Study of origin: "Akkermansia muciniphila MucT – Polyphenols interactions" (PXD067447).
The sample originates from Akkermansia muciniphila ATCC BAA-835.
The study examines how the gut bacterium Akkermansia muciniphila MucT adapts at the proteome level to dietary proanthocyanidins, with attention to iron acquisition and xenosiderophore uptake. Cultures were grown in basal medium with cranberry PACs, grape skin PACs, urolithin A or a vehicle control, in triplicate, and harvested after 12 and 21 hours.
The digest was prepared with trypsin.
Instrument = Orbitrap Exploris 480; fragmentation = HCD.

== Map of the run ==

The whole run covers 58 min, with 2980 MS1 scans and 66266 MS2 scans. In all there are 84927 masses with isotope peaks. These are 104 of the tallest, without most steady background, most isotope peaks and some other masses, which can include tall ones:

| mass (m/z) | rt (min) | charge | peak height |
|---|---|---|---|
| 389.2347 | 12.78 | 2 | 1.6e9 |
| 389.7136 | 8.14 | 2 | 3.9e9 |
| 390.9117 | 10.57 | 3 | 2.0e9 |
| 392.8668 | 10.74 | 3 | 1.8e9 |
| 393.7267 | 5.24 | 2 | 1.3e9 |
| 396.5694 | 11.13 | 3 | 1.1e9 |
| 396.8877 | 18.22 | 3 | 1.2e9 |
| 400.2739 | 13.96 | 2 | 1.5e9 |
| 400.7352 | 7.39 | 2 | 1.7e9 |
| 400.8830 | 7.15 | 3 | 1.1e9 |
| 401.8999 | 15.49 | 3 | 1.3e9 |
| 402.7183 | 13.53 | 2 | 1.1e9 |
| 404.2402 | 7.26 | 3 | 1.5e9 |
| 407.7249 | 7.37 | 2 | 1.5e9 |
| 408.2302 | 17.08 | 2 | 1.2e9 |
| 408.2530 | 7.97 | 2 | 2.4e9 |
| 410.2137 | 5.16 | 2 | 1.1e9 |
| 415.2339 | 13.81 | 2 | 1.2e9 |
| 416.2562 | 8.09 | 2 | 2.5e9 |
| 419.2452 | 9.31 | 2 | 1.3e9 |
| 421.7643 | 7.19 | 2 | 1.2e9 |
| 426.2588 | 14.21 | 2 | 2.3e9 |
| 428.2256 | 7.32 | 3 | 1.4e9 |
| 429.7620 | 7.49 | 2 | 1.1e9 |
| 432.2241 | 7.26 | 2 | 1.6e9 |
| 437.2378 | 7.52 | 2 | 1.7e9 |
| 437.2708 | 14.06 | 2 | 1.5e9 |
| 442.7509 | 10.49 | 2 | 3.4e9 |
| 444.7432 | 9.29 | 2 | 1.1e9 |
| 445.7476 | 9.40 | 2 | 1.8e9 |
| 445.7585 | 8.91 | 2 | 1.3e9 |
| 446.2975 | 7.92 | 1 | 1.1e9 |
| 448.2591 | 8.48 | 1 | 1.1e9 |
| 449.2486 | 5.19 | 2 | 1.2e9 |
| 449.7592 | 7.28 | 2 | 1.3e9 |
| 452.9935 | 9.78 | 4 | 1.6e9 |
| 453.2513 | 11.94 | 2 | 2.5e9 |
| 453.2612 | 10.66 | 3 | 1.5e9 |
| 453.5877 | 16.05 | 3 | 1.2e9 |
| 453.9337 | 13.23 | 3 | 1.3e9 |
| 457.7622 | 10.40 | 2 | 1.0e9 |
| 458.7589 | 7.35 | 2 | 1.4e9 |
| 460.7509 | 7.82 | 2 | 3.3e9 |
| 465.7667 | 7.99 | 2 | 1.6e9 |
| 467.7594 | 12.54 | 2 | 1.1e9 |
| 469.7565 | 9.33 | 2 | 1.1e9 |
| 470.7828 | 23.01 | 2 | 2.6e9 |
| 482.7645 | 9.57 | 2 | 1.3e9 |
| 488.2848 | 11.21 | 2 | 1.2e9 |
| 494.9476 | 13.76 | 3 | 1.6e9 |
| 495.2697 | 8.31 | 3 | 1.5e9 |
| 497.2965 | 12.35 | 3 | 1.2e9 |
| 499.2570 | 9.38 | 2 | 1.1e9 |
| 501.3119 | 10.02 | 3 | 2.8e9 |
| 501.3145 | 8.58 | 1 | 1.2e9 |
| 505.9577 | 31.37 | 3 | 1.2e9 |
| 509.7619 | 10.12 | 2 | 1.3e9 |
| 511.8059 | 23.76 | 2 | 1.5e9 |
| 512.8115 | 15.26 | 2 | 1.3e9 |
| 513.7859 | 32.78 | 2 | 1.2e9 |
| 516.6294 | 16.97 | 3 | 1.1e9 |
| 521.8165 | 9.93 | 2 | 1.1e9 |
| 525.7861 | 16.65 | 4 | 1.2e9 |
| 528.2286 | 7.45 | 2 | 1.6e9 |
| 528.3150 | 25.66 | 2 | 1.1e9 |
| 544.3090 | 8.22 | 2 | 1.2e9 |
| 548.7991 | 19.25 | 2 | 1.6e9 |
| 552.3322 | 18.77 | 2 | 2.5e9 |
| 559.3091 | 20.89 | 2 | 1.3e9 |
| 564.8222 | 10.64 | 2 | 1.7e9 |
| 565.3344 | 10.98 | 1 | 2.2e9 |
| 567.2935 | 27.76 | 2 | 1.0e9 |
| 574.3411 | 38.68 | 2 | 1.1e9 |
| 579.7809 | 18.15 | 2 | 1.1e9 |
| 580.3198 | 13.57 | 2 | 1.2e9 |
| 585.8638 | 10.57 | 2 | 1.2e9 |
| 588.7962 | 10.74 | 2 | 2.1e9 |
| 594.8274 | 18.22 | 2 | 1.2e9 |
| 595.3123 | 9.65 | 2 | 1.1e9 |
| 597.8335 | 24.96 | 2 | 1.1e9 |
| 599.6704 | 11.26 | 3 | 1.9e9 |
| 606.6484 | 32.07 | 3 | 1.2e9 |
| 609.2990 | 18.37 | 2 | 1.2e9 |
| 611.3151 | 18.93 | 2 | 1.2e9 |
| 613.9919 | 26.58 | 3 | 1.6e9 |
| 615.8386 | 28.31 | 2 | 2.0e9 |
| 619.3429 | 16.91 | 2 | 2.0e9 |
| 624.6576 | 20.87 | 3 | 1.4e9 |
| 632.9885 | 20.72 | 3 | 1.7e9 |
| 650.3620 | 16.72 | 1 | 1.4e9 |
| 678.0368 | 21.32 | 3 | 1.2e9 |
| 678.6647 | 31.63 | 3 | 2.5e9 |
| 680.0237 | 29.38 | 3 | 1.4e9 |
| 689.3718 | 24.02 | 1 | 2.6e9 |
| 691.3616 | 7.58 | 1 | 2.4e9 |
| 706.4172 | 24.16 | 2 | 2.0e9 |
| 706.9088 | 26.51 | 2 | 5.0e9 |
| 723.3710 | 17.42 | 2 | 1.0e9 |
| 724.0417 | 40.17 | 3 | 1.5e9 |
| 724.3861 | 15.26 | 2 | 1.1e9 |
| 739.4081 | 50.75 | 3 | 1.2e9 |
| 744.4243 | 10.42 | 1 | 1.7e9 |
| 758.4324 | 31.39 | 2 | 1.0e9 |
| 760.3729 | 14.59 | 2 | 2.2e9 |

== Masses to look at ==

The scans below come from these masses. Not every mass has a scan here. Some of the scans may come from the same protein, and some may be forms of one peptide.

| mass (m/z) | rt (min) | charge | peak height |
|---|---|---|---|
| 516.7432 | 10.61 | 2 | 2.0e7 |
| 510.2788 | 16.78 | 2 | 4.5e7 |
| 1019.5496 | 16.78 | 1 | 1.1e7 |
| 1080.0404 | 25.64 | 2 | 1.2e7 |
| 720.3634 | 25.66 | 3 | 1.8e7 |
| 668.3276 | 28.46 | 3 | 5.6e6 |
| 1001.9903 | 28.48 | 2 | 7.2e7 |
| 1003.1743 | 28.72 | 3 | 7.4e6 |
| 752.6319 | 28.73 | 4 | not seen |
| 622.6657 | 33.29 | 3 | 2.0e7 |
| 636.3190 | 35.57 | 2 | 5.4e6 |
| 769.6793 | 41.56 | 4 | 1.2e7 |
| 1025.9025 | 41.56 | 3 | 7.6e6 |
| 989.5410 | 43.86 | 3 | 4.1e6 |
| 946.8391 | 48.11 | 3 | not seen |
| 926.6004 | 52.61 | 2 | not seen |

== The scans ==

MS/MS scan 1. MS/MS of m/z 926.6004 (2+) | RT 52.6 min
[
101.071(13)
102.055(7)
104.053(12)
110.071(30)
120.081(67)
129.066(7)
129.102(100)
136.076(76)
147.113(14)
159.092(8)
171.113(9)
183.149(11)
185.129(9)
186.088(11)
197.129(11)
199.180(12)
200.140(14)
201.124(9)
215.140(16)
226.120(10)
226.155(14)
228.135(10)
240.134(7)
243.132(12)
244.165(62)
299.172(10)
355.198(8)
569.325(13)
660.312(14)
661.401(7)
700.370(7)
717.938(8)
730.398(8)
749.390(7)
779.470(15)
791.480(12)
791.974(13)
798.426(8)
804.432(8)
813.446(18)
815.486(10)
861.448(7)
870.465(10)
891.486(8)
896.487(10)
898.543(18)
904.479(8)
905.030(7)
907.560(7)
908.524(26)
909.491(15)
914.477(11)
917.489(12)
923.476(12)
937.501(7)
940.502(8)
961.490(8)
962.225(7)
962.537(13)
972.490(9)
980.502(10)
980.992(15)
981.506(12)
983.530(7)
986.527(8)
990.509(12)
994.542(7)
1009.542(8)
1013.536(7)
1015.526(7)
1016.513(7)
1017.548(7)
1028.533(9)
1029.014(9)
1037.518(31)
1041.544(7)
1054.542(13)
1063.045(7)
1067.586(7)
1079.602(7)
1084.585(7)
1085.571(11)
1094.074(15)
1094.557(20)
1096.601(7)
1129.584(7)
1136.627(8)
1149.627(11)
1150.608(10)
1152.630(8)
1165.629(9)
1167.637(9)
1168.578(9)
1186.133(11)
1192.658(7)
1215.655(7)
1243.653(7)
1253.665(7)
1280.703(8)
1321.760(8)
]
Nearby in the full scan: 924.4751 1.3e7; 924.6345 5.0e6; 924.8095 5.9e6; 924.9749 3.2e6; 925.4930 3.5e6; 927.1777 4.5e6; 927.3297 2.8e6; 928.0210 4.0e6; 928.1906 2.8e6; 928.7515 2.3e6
Peptide candidates: unassigned

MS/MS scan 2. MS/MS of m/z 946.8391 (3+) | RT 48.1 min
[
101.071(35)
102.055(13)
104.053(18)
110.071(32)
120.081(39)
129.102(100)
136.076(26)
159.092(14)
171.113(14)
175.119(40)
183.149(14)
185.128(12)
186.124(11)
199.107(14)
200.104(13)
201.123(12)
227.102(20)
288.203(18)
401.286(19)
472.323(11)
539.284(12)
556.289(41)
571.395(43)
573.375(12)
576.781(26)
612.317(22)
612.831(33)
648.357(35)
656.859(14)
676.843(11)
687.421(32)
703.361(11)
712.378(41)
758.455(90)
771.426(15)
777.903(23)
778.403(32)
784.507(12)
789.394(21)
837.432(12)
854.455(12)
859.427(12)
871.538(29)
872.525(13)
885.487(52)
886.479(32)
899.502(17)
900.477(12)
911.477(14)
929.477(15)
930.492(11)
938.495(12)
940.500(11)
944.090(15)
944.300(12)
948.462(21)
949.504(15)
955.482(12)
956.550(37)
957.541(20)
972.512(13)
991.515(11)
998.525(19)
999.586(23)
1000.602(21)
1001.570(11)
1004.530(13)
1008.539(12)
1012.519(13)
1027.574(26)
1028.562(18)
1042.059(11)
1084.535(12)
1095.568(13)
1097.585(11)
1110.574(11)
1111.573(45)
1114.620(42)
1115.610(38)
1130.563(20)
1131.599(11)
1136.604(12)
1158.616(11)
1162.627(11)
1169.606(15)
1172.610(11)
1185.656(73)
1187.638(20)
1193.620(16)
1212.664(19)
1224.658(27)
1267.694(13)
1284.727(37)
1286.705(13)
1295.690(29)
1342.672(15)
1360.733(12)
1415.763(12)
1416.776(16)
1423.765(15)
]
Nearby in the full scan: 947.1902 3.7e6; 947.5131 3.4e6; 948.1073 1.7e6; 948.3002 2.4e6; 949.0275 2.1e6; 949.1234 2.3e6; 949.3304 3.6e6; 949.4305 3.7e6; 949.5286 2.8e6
Peptide candidates: {"LSALRTENPELAQMVADQIANTALLR": 0.90}
Source protein: Chaperone protein HtpG (htpG, B2UP42)
Fragment assignments: 175.119 is y1; 288.203 is y2; 401.286 is y3; 472.323 is y4; 573.375 is y5; 687.421 is y6; 758.455 is y7; 871.538 is y8; 999.586 is y9; 1114.620 is y10; 1185.656 is y11; 1284.727 is y12; 1415.763 is y13; 201.123 is b2; 771.426 is b7; 885.487 is b8; 1111.573 is b10; 556.289 is b10++; 1224.658 is b11; 612.831 is b11++; 1295.690 is b12; 648.357 is b12++; 1423.765 is b13; 712.378 is b13++; 777.903 is b14++; 1097.585 is y10-NH3; 1267.694 is y12-NH3; 171.113 is internal VA; 185.128 is internal AL; 199.107 is internal PE-CO; 200.104 is internal AQ; 227.102 is internal PE; 539.284 is internal PELAQ; 101.071 is imm Q; 102.055 is imm E; 104.053 is imm M; 778.403 is b14++ isotope; 1416.776 is y13 isotope

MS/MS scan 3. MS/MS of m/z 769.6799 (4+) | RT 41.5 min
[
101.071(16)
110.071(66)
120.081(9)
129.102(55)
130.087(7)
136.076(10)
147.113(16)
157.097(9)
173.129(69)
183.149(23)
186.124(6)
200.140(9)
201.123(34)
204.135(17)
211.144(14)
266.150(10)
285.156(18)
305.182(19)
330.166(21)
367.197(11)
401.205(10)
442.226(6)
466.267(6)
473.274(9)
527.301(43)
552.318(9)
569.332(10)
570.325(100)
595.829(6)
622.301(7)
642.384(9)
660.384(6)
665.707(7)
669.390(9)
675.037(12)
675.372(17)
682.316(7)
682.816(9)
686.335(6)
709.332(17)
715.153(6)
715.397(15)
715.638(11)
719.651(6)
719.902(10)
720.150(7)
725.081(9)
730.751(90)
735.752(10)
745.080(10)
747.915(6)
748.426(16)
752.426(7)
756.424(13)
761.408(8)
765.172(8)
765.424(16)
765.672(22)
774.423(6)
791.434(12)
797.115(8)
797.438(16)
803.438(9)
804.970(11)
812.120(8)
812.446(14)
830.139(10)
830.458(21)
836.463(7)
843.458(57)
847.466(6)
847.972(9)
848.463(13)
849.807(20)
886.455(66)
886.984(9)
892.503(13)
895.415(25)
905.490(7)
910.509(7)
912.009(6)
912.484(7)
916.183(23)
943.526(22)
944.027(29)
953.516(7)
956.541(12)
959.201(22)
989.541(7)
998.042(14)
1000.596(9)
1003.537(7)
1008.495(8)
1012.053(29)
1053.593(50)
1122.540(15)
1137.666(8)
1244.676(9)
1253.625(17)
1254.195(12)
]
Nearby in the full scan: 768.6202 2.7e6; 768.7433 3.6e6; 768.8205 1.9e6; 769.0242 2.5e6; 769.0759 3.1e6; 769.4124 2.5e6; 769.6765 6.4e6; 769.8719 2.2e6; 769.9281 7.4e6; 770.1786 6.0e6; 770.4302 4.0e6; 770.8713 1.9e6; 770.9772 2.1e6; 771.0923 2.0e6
Peptide candidates: {"SLEAKLEDIRNLLIYNHPISSVPPATGK": 0.99}
Source protein: LicD family protein (Amuc_1746, B2UMK8)
Fragment assignments: 147.113 is y1; 204.135 is y2; 305.182 is y3; 473.274 is y5; 570.325 is y6; 669.390 is y7; 756.424 is y8; 843.458 is y9; 956.541 is y10; 1053.593 is y11; 527.301 is y11++; 595.829 is y12++; 847.466 is y16++; 730.751 is y20+++; 849.807 is y23+++; 892.503 is y24+++; 916.183 is y25+++; 959.201 is y26+++; 719.651 is y26++++; 747.915 is y27++++; 201.123 is b2; 330.166 is b3; 401.205 is b4; 642.384 is b6; 886.455 is b8; 748.426 is b13++; 804.970 is b14++; 943.526 is b16++; 1012.053 is b17++; 675.037 is b17+++; 745.080 is b19+++; 129.102 is y1-H2O; 130.087 is y1-NH3; 186.124 is y2-H2O; 552.318 is y6-H2O; 1003.537 is b17-NH3++; 1244.676 is b22-H2O++; 173.129 is a2; 765.172 is parent-H2O++++; 765.424 is parent-NH3++++; 183.149 is internal PI-CO; 200.140 is internal AK; 211.144 is internal PI; 266.150 is internal PPA; 367.197 is internal PPAT; 110.071 is imm H; 136.076 is imm Y; 675.372 is b17+++ isotope; 719.902 is y26++++ isotope; 720.150 is y26++++ 2nd isotope; 765.672 is parent-NH3++++ isotope; 847.972 is y16++ isotope; 944.027 is b16++ isotope
Looks chimeric with: GVQMNLWSTGWMK [z=2] - 157.097 is b2; 285.156 is b3; 622.301 is y5; 709.332 is y6; 895.415 is y7; 1008.495 is y8; 1122.540 is y9

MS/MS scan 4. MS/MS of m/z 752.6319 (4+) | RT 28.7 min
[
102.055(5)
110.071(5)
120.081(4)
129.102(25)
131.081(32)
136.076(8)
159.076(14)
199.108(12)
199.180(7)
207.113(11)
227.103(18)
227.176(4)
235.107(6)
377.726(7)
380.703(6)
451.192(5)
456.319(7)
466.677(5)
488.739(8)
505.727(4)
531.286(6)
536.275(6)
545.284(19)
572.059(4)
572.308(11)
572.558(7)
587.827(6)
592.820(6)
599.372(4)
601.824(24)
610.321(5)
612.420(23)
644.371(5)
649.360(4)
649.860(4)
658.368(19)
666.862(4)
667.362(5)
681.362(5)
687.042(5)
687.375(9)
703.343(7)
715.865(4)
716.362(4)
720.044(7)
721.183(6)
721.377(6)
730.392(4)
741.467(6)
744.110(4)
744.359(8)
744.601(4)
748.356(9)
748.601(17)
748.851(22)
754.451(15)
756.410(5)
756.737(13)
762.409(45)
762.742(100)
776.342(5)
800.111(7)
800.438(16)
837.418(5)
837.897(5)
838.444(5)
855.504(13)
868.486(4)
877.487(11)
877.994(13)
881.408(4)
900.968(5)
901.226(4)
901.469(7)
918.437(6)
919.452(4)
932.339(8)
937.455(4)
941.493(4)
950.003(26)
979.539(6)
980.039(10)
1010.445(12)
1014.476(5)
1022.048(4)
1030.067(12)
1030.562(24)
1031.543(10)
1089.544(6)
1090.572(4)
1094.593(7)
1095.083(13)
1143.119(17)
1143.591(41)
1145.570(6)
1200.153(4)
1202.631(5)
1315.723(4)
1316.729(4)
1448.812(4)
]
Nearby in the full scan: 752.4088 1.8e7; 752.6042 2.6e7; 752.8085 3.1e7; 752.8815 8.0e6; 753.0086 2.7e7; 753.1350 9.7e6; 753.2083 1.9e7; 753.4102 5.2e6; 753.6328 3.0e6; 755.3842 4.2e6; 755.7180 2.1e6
Peptide candidates: {"AYMKAMGQEVPESHPQLELNPSNPLVK": 0.90}
Source protein: Chaperone protein HtpG (htpG, B2UP42)
Fragment assignments: 456.319 is y4; 754.451 is y7; 377.726 is y7++; 868.486 is y8; 1448.812 is y13; 901.469 is y16++; 950.003 is y17++; 235.107 is b2; 881.408 is b8; 1010.445 is b9; 505.727 is b9++; 129.102 is y1-H2O; 941.493 is y17-NH3++; 207.113 is a2; 102.055 is imm E; 110.071 is imm H; 136.076 is imm Y

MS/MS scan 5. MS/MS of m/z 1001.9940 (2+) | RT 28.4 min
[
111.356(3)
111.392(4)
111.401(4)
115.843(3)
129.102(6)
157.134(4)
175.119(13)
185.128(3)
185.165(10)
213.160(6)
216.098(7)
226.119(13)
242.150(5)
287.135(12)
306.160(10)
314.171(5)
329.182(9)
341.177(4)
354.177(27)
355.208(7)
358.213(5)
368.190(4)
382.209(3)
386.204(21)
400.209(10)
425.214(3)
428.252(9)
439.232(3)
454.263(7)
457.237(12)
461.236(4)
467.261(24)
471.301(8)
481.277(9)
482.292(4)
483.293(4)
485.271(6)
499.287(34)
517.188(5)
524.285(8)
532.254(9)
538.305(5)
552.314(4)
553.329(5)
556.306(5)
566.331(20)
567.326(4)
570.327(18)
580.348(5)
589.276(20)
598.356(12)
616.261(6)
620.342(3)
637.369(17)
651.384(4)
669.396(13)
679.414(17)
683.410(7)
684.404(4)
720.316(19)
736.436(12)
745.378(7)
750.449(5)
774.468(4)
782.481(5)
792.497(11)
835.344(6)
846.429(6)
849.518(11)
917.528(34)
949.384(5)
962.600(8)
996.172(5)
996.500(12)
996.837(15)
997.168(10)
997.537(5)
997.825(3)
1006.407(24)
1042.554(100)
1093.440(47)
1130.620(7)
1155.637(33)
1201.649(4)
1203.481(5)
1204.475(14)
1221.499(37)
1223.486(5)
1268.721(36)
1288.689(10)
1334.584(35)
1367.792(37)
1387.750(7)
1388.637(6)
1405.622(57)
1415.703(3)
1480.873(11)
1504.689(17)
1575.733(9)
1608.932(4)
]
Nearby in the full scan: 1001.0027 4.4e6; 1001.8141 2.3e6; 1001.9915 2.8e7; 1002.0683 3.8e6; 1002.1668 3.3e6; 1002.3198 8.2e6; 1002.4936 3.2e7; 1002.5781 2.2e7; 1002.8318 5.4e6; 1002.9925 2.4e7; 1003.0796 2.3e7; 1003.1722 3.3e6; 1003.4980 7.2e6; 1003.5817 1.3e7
Peptide candidates: {"LVSGAAVALQSGNDMGPEMR": 0.99}
Source protein: Chaperone protein HtpG (htpG, B2UP42)
Fragment assignments: 175.119 is y1; 306.160 is y2; 532.254 is y4; 589.276 is y5; 720.316 is y6; 835.344 is y7; 949.384 is y8; 1006.407 is y9; 1093.440 is y10; 1221.499 is y11; 1334.584 is y12; 1405.622 is y13; 1504.689 is y14; 1575.733 is y15; 213.160 is b2; 428.252 is b5; 499.287 is b6; 598.356 is b7; 669.396 is b8; 782.481 is b9; 1203.481 is y11-H2O; 1204.475 is y11-NH3; 481.277 is b6-H2O; 580.348 is b7-H2O; 651.384 is b8-H2O; 185.165 is a2; 216.098 is internal SGA; 242.150 is internal AAV; 287.135 is internal SGAA; 329.182 is internal LQS; 386.204 is internal LQSG
Looks chimeric with: VAPQQIVIIPVTPKEESR [z=2] - 524.285 is b5; 637.369 is b6; 736.436 is b7; 846.429 is y7; 849.518 is b8; 962.600 is b9; 1042.554 is y9; 1155.637 is y10; 1268.721 is y11; 1367.792 is y12; 1480.873 is y13; 1608.932 is y14

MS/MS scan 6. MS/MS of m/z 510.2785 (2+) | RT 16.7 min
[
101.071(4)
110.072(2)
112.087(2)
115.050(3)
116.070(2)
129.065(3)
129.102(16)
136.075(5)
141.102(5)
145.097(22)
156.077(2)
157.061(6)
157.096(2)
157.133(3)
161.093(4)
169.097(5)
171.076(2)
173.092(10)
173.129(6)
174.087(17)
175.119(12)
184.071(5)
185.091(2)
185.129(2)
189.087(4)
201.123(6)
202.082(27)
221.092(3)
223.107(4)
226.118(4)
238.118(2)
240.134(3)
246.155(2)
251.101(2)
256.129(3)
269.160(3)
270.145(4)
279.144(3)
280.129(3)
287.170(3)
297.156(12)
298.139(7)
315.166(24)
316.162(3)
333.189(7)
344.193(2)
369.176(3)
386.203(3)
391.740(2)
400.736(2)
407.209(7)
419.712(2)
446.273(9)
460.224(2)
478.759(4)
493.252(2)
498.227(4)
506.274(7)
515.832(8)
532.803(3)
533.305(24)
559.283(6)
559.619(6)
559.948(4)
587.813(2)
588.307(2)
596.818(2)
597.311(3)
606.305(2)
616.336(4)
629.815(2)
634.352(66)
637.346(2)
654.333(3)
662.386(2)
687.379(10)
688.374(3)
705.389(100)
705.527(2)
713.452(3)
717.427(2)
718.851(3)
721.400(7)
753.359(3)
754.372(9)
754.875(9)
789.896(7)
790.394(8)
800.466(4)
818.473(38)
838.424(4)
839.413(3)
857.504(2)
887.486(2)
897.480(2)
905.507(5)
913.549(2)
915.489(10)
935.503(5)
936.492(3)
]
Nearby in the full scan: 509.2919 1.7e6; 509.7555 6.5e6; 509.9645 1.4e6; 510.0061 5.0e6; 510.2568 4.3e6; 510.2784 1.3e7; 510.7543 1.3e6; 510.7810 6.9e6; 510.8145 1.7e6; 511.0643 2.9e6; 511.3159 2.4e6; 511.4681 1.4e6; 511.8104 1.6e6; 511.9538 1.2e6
Peptide candidates: {"NSLATSISAR": 0.99}
Source protein: Serine acetyltransferase (Amuc_0527, B2UNZ5)
Fragment assignments: 175.119 is y1; 246.155 is y2; 333.189 is y3; 446.273 is y4; 533.305 is y5; 634.352 is y6; 705.389 is y7; 818.473 is y8; 905.507 is y9; 202.082 is b2; 315.166 is b3; 386.203 is b4; 316.162 is y3-NH3; 616.336 is y6-H2O; 344.193 is y7-H2O++; 800.466 is y8-H2O; 400.736 is y8-H2O++; 184.071 is b2-H2O; 297.156 is b3-H2O; 298.139 is b3-NH3; 369.176 is b4-NH3; 174.087 is a2; 287.170 is a3; 157.133 is internal LA-CO; 161.093 is internal TS-CO; 171.076 is internal TS-H2O; 173.129 is internal SL-CO; 185.129 is internal LA; 189.087 is internal TS; 201.123 is internal SL; 112.087 is imm R-NH3
Looks chimeric with: TATSPAAEDEKDVSKVTMR [z=4] - 173.092 is b2; 407.209 is y3; 506.274 is y4; 721.400 is y6; 935.503 is y8

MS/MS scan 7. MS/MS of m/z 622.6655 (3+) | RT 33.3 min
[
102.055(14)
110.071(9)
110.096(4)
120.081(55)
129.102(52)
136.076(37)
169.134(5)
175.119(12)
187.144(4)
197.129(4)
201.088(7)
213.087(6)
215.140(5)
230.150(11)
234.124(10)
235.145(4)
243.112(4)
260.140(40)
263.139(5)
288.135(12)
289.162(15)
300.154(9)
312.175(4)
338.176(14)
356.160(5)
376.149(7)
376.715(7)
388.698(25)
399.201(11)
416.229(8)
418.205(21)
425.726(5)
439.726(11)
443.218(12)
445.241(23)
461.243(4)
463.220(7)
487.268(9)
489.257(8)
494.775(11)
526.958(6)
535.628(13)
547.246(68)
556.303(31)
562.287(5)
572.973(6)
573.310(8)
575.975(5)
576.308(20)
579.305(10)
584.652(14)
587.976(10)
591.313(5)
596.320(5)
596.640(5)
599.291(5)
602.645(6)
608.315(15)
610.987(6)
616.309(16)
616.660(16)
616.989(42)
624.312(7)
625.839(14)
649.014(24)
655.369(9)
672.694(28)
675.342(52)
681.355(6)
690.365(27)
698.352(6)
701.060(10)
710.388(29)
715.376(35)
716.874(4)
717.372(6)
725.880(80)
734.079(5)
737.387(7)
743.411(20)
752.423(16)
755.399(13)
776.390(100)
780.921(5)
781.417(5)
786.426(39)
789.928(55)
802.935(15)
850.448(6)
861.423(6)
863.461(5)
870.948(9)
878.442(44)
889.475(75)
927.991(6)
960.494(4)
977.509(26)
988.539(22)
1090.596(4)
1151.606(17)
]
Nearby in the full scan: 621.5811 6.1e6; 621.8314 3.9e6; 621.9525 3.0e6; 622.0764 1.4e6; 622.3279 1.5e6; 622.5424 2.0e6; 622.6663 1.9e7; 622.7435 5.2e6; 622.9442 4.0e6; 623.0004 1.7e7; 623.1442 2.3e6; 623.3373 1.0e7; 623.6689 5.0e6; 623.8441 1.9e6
Peptide candidates: {"ISHIKYM(ox)VLCNLPYR": 0.80}
Source protein: LicD family protein (Amuc_1746, B2UMK8), if the peptide is right
Fragment assignments: 175.119 is y1; 878.442 is y7; 439.726 is y7++; 977.509 is y8; 489.257 is y8++; 338.176 is b3; 889.475 is b7; 445.241 is b7++; 988.539 is b8; 494.775 is b8++; 418.205 is y3-NH3; 861.423 is y7-NH3; 960.494 is y8-NH3; 616.660 is parent-H2O+++; 616.989 is parent-NH3+++; 110.071 is imm H; 136.076 is imm Y

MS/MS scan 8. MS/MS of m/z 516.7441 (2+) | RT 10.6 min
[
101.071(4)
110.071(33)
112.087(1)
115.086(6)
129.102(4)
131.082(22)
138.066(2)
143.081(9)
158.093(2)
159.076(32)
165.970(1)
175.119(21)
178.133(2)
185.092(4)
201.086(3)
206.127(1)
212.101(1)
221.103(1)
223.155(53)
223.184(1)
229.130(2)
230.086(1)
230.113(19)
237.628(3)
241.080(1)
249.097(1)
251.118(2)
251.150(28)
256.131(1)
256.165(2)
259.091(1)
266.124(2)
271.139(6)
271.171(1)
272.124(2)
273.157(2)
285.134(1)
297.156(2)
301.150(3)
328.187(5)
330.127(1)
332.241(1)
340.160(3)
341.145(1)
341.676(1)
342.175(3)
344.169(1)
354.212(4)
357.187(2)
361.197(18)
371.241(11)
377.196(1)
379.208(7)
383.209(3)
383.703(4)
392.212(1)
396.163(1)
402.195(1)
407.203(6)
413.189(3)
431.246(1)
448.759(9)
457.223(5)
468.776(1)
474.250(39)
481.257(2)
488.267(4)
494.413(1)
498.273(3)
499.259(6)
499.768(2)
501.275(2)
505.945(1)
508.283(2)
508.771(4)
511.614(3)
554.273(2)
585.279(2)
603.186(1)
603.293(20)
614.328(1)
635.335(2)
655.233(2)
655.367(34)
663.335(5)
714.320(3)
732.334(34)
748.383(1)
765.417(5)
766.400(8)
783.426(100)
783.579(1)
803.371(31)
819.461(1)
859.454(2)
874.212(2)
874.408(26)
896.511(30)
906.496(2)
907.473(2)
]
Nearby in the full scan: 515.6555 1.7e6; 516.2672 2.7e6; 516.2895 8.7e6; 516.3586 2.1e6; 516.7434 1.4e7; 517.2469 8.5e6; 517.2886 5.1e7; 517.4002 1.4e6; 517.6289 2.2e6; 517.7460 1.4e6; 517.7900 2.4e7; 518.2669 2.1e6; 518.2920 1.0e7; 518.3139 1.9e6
Peptide candidates: {"SAAAEEPAMR": 0.99}
Source protein: Serine acetyltransferase (Amuc_0527, B2UNZ5)
Fragment assignments: 175.119 is y1; 377.196 is y3; 474.250 is y4; 603.293 is y5; 732.334 is y6; 803.371 is y7; 874.408 is y8; 159.076 is b2; 230.113 is b3; 301.150 is b4; 158.093 is y1-NH3; 457.223 is y4-NH3; 585.279 is y5-H2O; 714.320 is y6-H2O; 212.101 is b3-H2O; 131.082 is a2; 273.157 is a4; 272.124 is internal AAE; 330.127 is internal AEE; 112.087 is imm R-NH3
Looks chimeric with: HIQHFPVR [z=2] - 251.150 is b2; 371.241 is y3; 379.208 is b3; 655.367 is y5; 663.335 is b5; 783.426 is y6; 859.454 is b7; 896.511 is y7

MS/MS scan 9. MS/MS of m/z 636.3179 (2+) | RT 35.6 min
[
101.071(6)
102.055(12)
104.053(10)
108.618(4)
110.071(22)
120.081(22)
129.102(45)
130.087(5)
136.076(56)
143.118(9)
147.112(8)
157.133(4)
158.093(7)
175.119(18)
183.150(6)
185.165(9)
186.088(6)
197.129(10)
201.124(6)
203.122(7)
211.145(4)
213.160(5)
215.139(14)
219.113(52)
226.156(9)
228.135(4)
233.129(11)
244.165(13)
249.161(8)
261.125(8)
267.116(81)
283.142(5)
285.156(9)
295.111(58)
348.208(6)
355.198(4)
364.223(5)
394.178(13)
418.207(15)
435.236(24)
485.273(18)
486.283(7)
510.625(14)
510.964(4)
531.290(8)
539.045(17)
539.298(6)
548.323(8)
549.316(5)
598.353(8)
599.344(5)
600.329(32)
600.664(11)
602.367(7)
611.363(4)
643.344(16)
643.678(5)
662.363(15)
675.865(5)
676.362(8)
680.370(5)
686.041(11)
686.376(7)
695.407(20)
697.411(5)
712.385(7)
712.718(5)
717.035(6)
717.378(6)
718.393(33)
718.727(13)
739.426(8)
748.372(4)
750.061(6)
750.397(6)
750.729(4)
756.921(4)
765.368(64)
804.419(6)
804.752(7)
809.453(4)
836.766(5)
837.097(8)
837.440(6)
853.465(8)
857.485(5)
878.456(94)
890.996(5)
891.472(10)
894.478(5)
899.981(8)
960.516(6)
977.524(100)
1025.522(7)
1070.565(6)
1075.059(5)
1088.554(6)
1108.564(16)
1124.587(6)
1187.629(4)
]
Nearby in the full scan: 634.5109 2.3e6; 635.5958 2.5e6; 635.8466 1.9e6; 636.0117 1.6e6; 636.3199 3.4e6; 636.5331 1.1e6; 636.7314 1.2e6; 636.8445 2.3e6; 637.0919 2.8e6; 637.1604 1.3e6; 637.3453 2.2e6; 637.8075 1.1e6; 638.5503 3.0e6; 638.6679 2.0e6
Peptide candidates: {"YMVLCNLPYR": 0.99}
Source protein: LicD family protein (Amuc_1746, B2UMK8)
Fragment assignments: 175.119 is y1; 435.236 is y3; 548.323 is y4; 662.363 is y5; 765.368 is y6; 878.456 is y7; 977.524 is y8; 1108.564 is y9; 295.111 is b2; 394.178 is b3; 158.093 is y1-NH3; 418.207 is y3-NH3; 531.290 is y4-NH3; 267.116 is a2; 183.150 is internal LP-CO; 185.165 is internal VL-CO; 211.145 is internal LP; 213.160 is internal VL; 228.135 is internal NL; 233.129 is internal PY-CO; 261.125 is internal PY; 104.053 is imm M; 136.076 is imm Y

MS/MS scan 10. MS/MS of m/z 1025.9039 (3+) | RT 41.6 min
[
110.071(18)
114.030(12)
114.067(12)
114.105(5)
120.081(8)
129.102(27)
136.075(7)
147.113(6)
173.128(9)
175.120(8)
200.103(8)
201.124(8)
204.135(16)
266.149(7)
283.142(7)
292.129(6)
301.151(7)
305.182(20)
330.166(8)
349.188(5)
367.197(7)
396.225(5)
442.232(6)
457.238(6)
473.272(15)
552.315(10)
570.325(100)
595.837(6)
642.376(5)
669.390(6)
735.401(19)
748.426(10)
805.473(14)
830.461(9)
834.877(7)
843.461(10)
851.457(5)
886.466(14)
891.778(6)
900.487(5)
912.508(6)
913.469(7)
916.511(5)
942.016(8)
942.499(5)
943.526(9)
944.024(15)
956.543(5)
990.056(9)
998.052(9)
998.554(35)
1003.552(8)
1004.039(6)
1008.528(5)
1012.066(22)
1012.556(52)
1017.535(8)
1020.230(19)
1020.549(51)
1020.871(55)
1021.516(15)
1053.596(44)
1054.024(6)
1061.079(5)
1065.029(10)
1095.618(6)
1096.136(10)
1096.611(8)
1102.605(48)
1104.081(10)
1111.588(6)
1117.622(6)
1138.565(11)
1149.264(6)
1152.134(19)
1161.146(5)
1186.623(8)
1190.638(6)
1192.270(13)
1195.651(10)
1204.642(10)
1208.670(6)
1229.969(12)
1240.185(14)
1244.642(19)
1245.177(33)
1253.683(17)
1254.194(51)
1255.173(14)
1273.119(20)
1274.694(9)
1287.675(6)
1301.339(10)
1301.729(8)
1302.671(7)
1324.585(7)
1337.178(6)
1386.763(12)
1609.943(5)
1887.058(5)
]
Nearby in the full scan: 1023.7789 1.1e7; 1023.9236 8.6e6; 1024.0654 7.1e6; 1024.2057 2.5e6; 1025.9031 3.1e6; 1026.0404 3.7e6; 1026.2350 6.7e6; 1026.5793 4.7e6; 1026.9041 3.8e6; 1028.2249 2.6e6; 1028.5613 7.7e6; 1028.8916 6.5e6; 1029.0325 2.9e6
Same neutral mass as scan 3, at another charge and at about the same time. The peaks in common include scan 3's y3, y5, y6, y7, y9, y10, y11 and y12++.
Peptide candidates: {"SLEAKLEDIRNLLIYNHPISSVPPATGK": 0.99}
Source protein: LicD family protein (Amuc_1746, B2UMK8)
Fragment assignments: 147.113 is y1; 204.135 is y2; 305.182 is y3; 473.272 is y5; 570.325 is y6; 669.390 is y7; 843.461 is y9; 956.543 is y10; 1053.596 is y11; 1190.638 is y12; 595.837 is y12++; 1095.618 is y20++; 201.124 is b2; 330.166 is b3; 642.376 is b6; 886.466 is b8; 748.426 is b13++; 943.526 is b16++; 1012.066 is b17++; 1253.683 is b22++; 129.102 is y1-H2O; 552.315 is y6-H2O; 1287.675 is y13-NH3; 1208.670 is y22-H2O++; 1003.552 is b17-NH3++; 1152.134 is b20-NH3++; 1195.651 is b21-NH3++; 1245.177 is b22-NH3++; 173.128 is a2; 1020.230 is parent-NH3+++; 266.149 is internal PPA; 367.197 is internal PPAT; 110.071 is imm H; 136.075 is imm Y; 944.024 is b16++ isotope

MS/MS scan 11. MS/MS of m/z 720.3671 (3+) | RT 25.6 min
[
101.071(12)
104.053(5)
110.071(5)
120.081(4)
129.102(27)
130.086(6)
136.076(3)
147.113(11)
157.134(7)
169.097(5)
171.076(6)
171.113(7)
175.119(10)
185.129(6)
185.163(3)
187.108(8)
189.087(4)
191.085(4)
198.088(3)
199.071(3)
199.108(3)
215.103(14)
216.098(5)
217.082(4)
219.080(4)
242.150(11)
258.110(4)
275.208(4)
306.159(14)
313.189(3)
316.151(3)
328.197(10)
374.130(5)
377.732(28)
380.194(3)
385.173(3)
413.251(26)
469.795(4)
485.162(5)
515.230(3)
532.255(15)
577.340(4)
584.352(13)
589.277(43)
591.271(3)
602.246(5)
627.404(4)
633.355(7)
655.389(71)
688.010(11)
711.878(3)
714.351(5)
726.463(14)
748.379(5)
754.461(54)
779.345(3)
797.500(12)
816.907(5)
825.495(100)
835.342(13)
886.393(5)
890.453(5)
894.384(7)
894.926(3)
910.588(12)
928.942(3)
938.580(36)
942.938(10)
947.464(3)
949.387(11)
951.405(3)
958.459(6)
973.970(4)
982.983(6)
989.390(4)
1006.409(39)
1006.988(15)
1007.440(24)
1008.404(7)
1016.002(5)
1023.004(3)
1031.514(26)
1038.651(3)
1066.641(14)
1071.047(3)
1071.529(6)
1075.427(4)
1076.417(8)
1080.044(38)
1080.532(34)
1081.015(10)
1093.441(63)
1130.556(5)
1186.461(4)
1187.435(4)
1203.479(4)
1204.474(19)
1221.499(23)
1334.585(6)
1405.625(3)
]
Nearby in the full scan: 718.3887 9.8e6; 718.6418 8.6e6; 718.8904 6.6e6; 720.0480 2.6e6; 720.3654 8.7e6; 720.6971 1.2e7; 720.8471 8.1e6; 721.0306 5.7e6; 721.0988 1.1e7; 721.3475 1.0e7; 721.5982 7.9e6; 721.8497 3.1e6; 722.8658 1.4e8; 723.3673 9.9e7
Relative to scan 5, the neutral mass is about 156.11 Da heavier. Recurring here: scan 5's y5, y7, y8, y9, y10, y11, y12 and y13. Moved by the same mass: scan 5's b5 to 584.352 (b6 here), b6 to 655.389 (b7 here), b7 to 754.461 (b8 here), b8 to 825.495 (b9 here), b9 to 938.580 (b10 here).
Peptide candidates: {"RLVSGAAVALQSGNDMGPEMR": 0.90}
Source protein: Chaperone protein HtpG (htpG, B2UP42)
Fragment assignments: 175.119 is y1; 306.159 is y2; 532.255 is y4; 589.277 is y5; 835.342 is y7; 949.387 is y8; 1006.409 is y9; 1093.441 is y10; 1221.499 is y11; 1334.585 is y12; 1405.625 is y13; 584.352 is b6; 655.389 is b7; 328.197 is b7++; 754.461 is b8; 377.732 is b8++; 825.495 is b9; 413.251 is b9++; 938.580 is b10; 469.795 is b10++; 1066.641 is b11; 577.340 is b12++; 515.230 is y4-NH3; 989.390 is y9-NH3; 1075.427 is y10-H2O; 1076.417 is y10-NH3; 1203.479 is y11-H2O; 1204.474 is y11-NH3; 602.246 is y11-H2O++; 711.878 is b15-NH3++; 726.463 is a8; 797.500 is a9; 910.588 is a10; 1080.044 is parent++; 157.134 is internal AL-CO; 169.097 is internal VS-H2O; 171.113 is internal AV; 185.129 is internal AL; 187.108 is internal VS; 198.088 is internal QS-H2O; 216.098 is internal QS; 242.150 is internal LQ; 313.189 is internal ALQ; 374.130 is internal SGND; 101.071 is imm Q; 104.053 is imm M

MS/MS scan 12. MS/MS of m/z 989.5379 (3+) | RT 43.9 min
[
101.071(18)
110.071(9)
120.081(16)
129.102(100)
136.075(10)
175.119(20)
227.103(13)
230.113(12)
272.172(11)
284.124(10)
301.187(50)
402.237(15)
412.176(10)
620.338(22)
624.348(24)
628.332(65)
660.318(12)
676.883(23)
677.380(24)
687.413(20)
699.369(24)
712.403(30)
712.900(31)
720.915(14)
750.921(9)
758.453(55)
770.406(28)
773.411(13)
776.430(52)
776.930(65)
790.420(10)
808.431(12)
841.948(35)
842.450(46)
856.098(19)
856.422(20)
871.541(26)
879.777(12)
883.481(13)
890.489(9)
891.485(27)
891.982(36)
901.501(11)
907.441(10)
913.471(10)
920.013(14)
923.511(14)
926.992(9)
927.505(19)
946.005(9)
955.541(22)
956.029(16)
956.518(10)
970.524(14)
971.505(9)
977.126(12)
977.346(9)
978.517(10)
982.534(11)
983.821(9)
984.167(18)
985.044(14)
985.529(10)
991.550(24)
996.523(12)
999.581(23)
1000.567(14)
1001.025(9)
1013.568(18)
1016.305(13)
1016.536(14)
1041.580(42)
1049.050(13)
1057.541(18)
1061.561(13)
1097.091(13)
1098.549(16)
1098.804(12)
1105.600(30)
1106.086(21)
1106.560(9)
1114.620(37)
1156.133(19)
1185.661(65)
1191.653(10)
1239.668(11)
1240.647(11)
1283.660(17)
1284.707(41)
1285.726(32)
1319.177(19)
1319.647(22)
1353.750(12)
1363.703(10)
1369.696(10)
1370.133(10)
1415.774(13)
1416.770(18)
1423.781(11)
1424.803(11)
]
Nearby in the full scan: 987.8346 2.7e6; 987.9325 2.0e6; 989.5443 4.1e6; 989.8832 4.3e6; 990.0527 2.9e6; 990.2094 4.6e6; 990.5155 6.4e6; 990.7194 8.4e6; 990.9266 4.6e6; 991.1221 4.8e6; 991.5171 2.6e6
Against scan 2, this peptide measures about 128.10 Da heavier. Recurring here: that scan's y6, y7, y8, y9, y10, y11, y12 and y13. Shifted by that mass, divided by the ion's charge: that scan's b8 to 1013.568 (b9 here), b10 to 1239.668 (b11 here), b10++ to 620.338 (b11++ here), b11++ to 676.883 (b12++ here), b12 to 1423.781 (b13 here).
Peptide candidates: {"KLSALRTENPELAQMVADQIANTALLR": 0.90}
Source protein: Chaperone protein HtpG (htpG, B2UP42)
Fragment assignments: 175.119 is y1; 687.413 is y6; 758.453 is y7; 871.541 is y8; 999.581 is y9; 1114.620 is y10; 1185.661 is y11; 1284.707 is y12; 1415.774 is y13; 1013.568 is b9; 1239.668 is b11; 620.338 is b11++; 676.883 is b12++; 1423.781 is b13; 712.403 is b13++; 776.430 is b14++; 841.948 is b15++; 891.485 is b16++; 926.992 is b17++; 1283.660 is b24++; 699.369 is y13-H2O++; 101.071 is imm Q; 677.380 is b12++ isotope; 712.900 is b13++ isotope; 776.930 is b14++ isotope; 842.450 is b15++ isotope; 891.982 is b16++ isotope; 1416.770 is y13 isotope

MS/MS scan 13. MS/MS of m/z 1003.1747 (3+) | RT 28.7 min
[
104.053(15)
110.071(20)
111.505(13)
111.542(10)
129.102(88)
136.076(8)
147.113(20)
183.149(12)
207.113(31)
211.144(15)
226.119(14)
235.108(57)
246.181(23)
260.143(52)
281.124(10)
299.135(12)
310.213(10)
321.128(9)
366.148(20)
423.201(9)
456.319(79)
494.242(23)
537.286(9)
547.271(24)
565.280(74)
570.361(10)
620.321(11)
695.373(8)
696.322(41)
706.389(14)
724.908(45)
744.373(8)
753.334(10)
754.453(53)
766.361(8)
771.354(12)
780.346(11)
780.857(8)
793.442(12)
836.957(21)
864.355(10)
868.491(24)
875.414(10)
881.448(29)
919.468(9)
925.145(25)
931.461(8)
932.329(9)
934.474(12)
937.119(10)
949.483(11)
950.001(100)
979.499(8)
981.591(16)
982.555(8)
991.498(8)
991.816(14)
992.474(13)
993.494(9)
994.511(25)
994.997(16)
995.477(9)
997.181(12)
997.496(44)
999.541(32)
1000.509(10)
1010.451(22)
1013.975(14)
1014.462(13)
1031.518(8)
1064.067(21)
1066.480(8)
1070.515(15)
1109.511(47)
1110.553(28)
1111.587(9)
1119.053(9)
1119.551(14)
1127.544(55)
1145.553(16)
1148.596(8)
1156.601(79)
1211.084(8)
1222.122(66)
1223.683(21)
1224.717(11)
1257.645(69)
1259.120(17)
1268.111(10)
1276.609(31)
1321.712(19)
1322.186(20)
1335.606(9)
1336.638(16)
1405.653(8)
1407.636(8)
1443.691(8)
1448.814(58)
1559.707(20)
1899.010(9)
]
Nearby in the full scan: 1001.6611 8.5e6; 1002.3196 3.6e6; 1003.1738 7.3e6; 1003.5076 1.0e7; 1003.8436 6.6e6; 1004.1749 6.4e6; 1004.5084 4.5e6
Same neutral mass as scan 4, in a different charge state and at about the same time. Recurring here: that scan's b2, b9, y4, y7, y8, y13 and y17++.
Peptide candidates: {"AYMKAMGQEVPESHPQLELNPSNPLVK": 0.99}
Source protein: Chaperone protein HtpG (htpG, B2UP42)
Fragment assignments: 147.113 is y1; 246.181 is y2; 456.319 is y4; 570.361 is y5; 754.453 is y7; 868.491 is y8; 981.591 is y9; 1223.683 is y11; 1448.814 is y13; 724.908 is y13++; 793.442 is y14++; 836.957 is y15++; 1899.010 is y17; 950.001 is y17++; 999.541 is y18++; 1064.067 is y19++; 1156.601 is y21++; 1222.122 is y22++; 1257.645 is y23++; 925.145 is y25+++; 979.499 is y26+++; 235.108 is b2; 366.148 is b3; 494.242 is b4; 565.280 is b5; 696.322 is b6; 753.334 is b7; 1010.451 is b9; 1109.511 is b10; 1335.606 is b12; 1559.707 is b14; 780.346 is b14++; 1013.975 is b18++; 1070.515 is b19++; 1127.544 is b20++; 1276.609 is b23++; 129.102 is y1-H2O; 547.271 is b5-H2O; 771.354 is b14-H2O++; 1211.084 is b22-NH3++; 207.113 is a2; 537.286 is a5; 997.181 is parent-H2O+++; 997.496 is parent-NH3+++; 183.149 is internal PL-CO; 211.144 is internal PL; 226.119 is internal PQ; 260.143 is internal MK; 281.124 is internal NPS-H2O; 299.135 is internal NPS; 310.213 is internal PLV; 695.373 is internal PQLELN; 104.053 is imm M; 110.071 is imm H; 136.076 is imm Y

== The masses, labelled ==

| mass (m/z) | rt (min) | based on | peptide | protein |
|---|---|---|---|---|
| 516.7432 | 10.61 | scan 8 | SAAAEEPAMR | Serine acetyltransferase (B2UNZ5) |
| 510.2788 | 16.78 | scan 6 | NSLATSISAR | Serine acetyltransferase (B2UNZ5) |
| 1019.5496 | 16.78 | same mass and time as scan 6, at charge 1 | NSLATSISAR | Serine acetyltransferase (B2UNZ5) |
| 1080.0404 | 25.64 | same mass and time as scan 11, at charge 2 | RLVSGAAVALQSGNDMGPEMR | htpG |
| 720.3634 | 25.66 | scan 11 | RLVSGAAVALQSGNDMGPEMR | htpG |
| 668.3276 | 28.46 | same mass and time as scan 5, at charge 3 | LVSGAAVALQSGNDMGPEMR | htpG |
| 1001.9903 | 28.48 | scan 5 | LVSGAAVALQSGNDMGPEMR | htpG |
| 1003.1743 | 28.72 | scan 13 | AYMKAMGQEVPESHPQLELNPSNPLVK | htpG |
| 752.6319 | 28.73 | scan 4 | AYMKAMGQEVPESHPQLELNPSNPLVK | htpG |
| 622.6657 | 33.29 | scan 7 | ISHIKYM(ox)VLCNLPYR (uncertain) | LicD family protein (B2UMK8), if the peptide is right |
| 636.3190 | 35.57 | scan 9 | YMVLCNLPYR | LicD family protein (B2UMK8) |
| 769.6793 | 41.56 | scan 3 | SLEAKLEDIRNLLIYNHPISSVPPATGK | LicD family protein (B2UMK8) |
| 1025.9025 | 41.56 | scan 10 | SLEAKLEDIRNLLIYNHPISSVPPATGK | LicD family protein (B2UMK8) |
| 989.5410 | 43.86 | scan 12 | KLSALRTENPELAQMVADQIANTALLR | htpG |
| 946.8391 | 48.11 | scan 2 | LSALRTENPELAQMVADQIANTALLR | htpG |
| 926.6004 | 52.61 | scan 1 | no label | - |

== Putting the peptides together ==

- Scans 2, 4, 5, 11, 12 and 13: 5 peptides of Chaperone protein HtpG (htpG, B2UP42). These scans cover residues 515-589 of its 613 residues.
- Scans 3, 9 and 10: 2 peptides of LicD family protein (Amuc_1746, B2UMK8). These scans cover residues 9-18 and 37-64 of its 319 residues. Scan 7 may belong here too.
- Scans 6 and 8: 2 peptides of Serine acetyltransferase (Amuc_0527, B2UNZ5). These scans cover residues 45-54 and 65-74 of its 288 residues.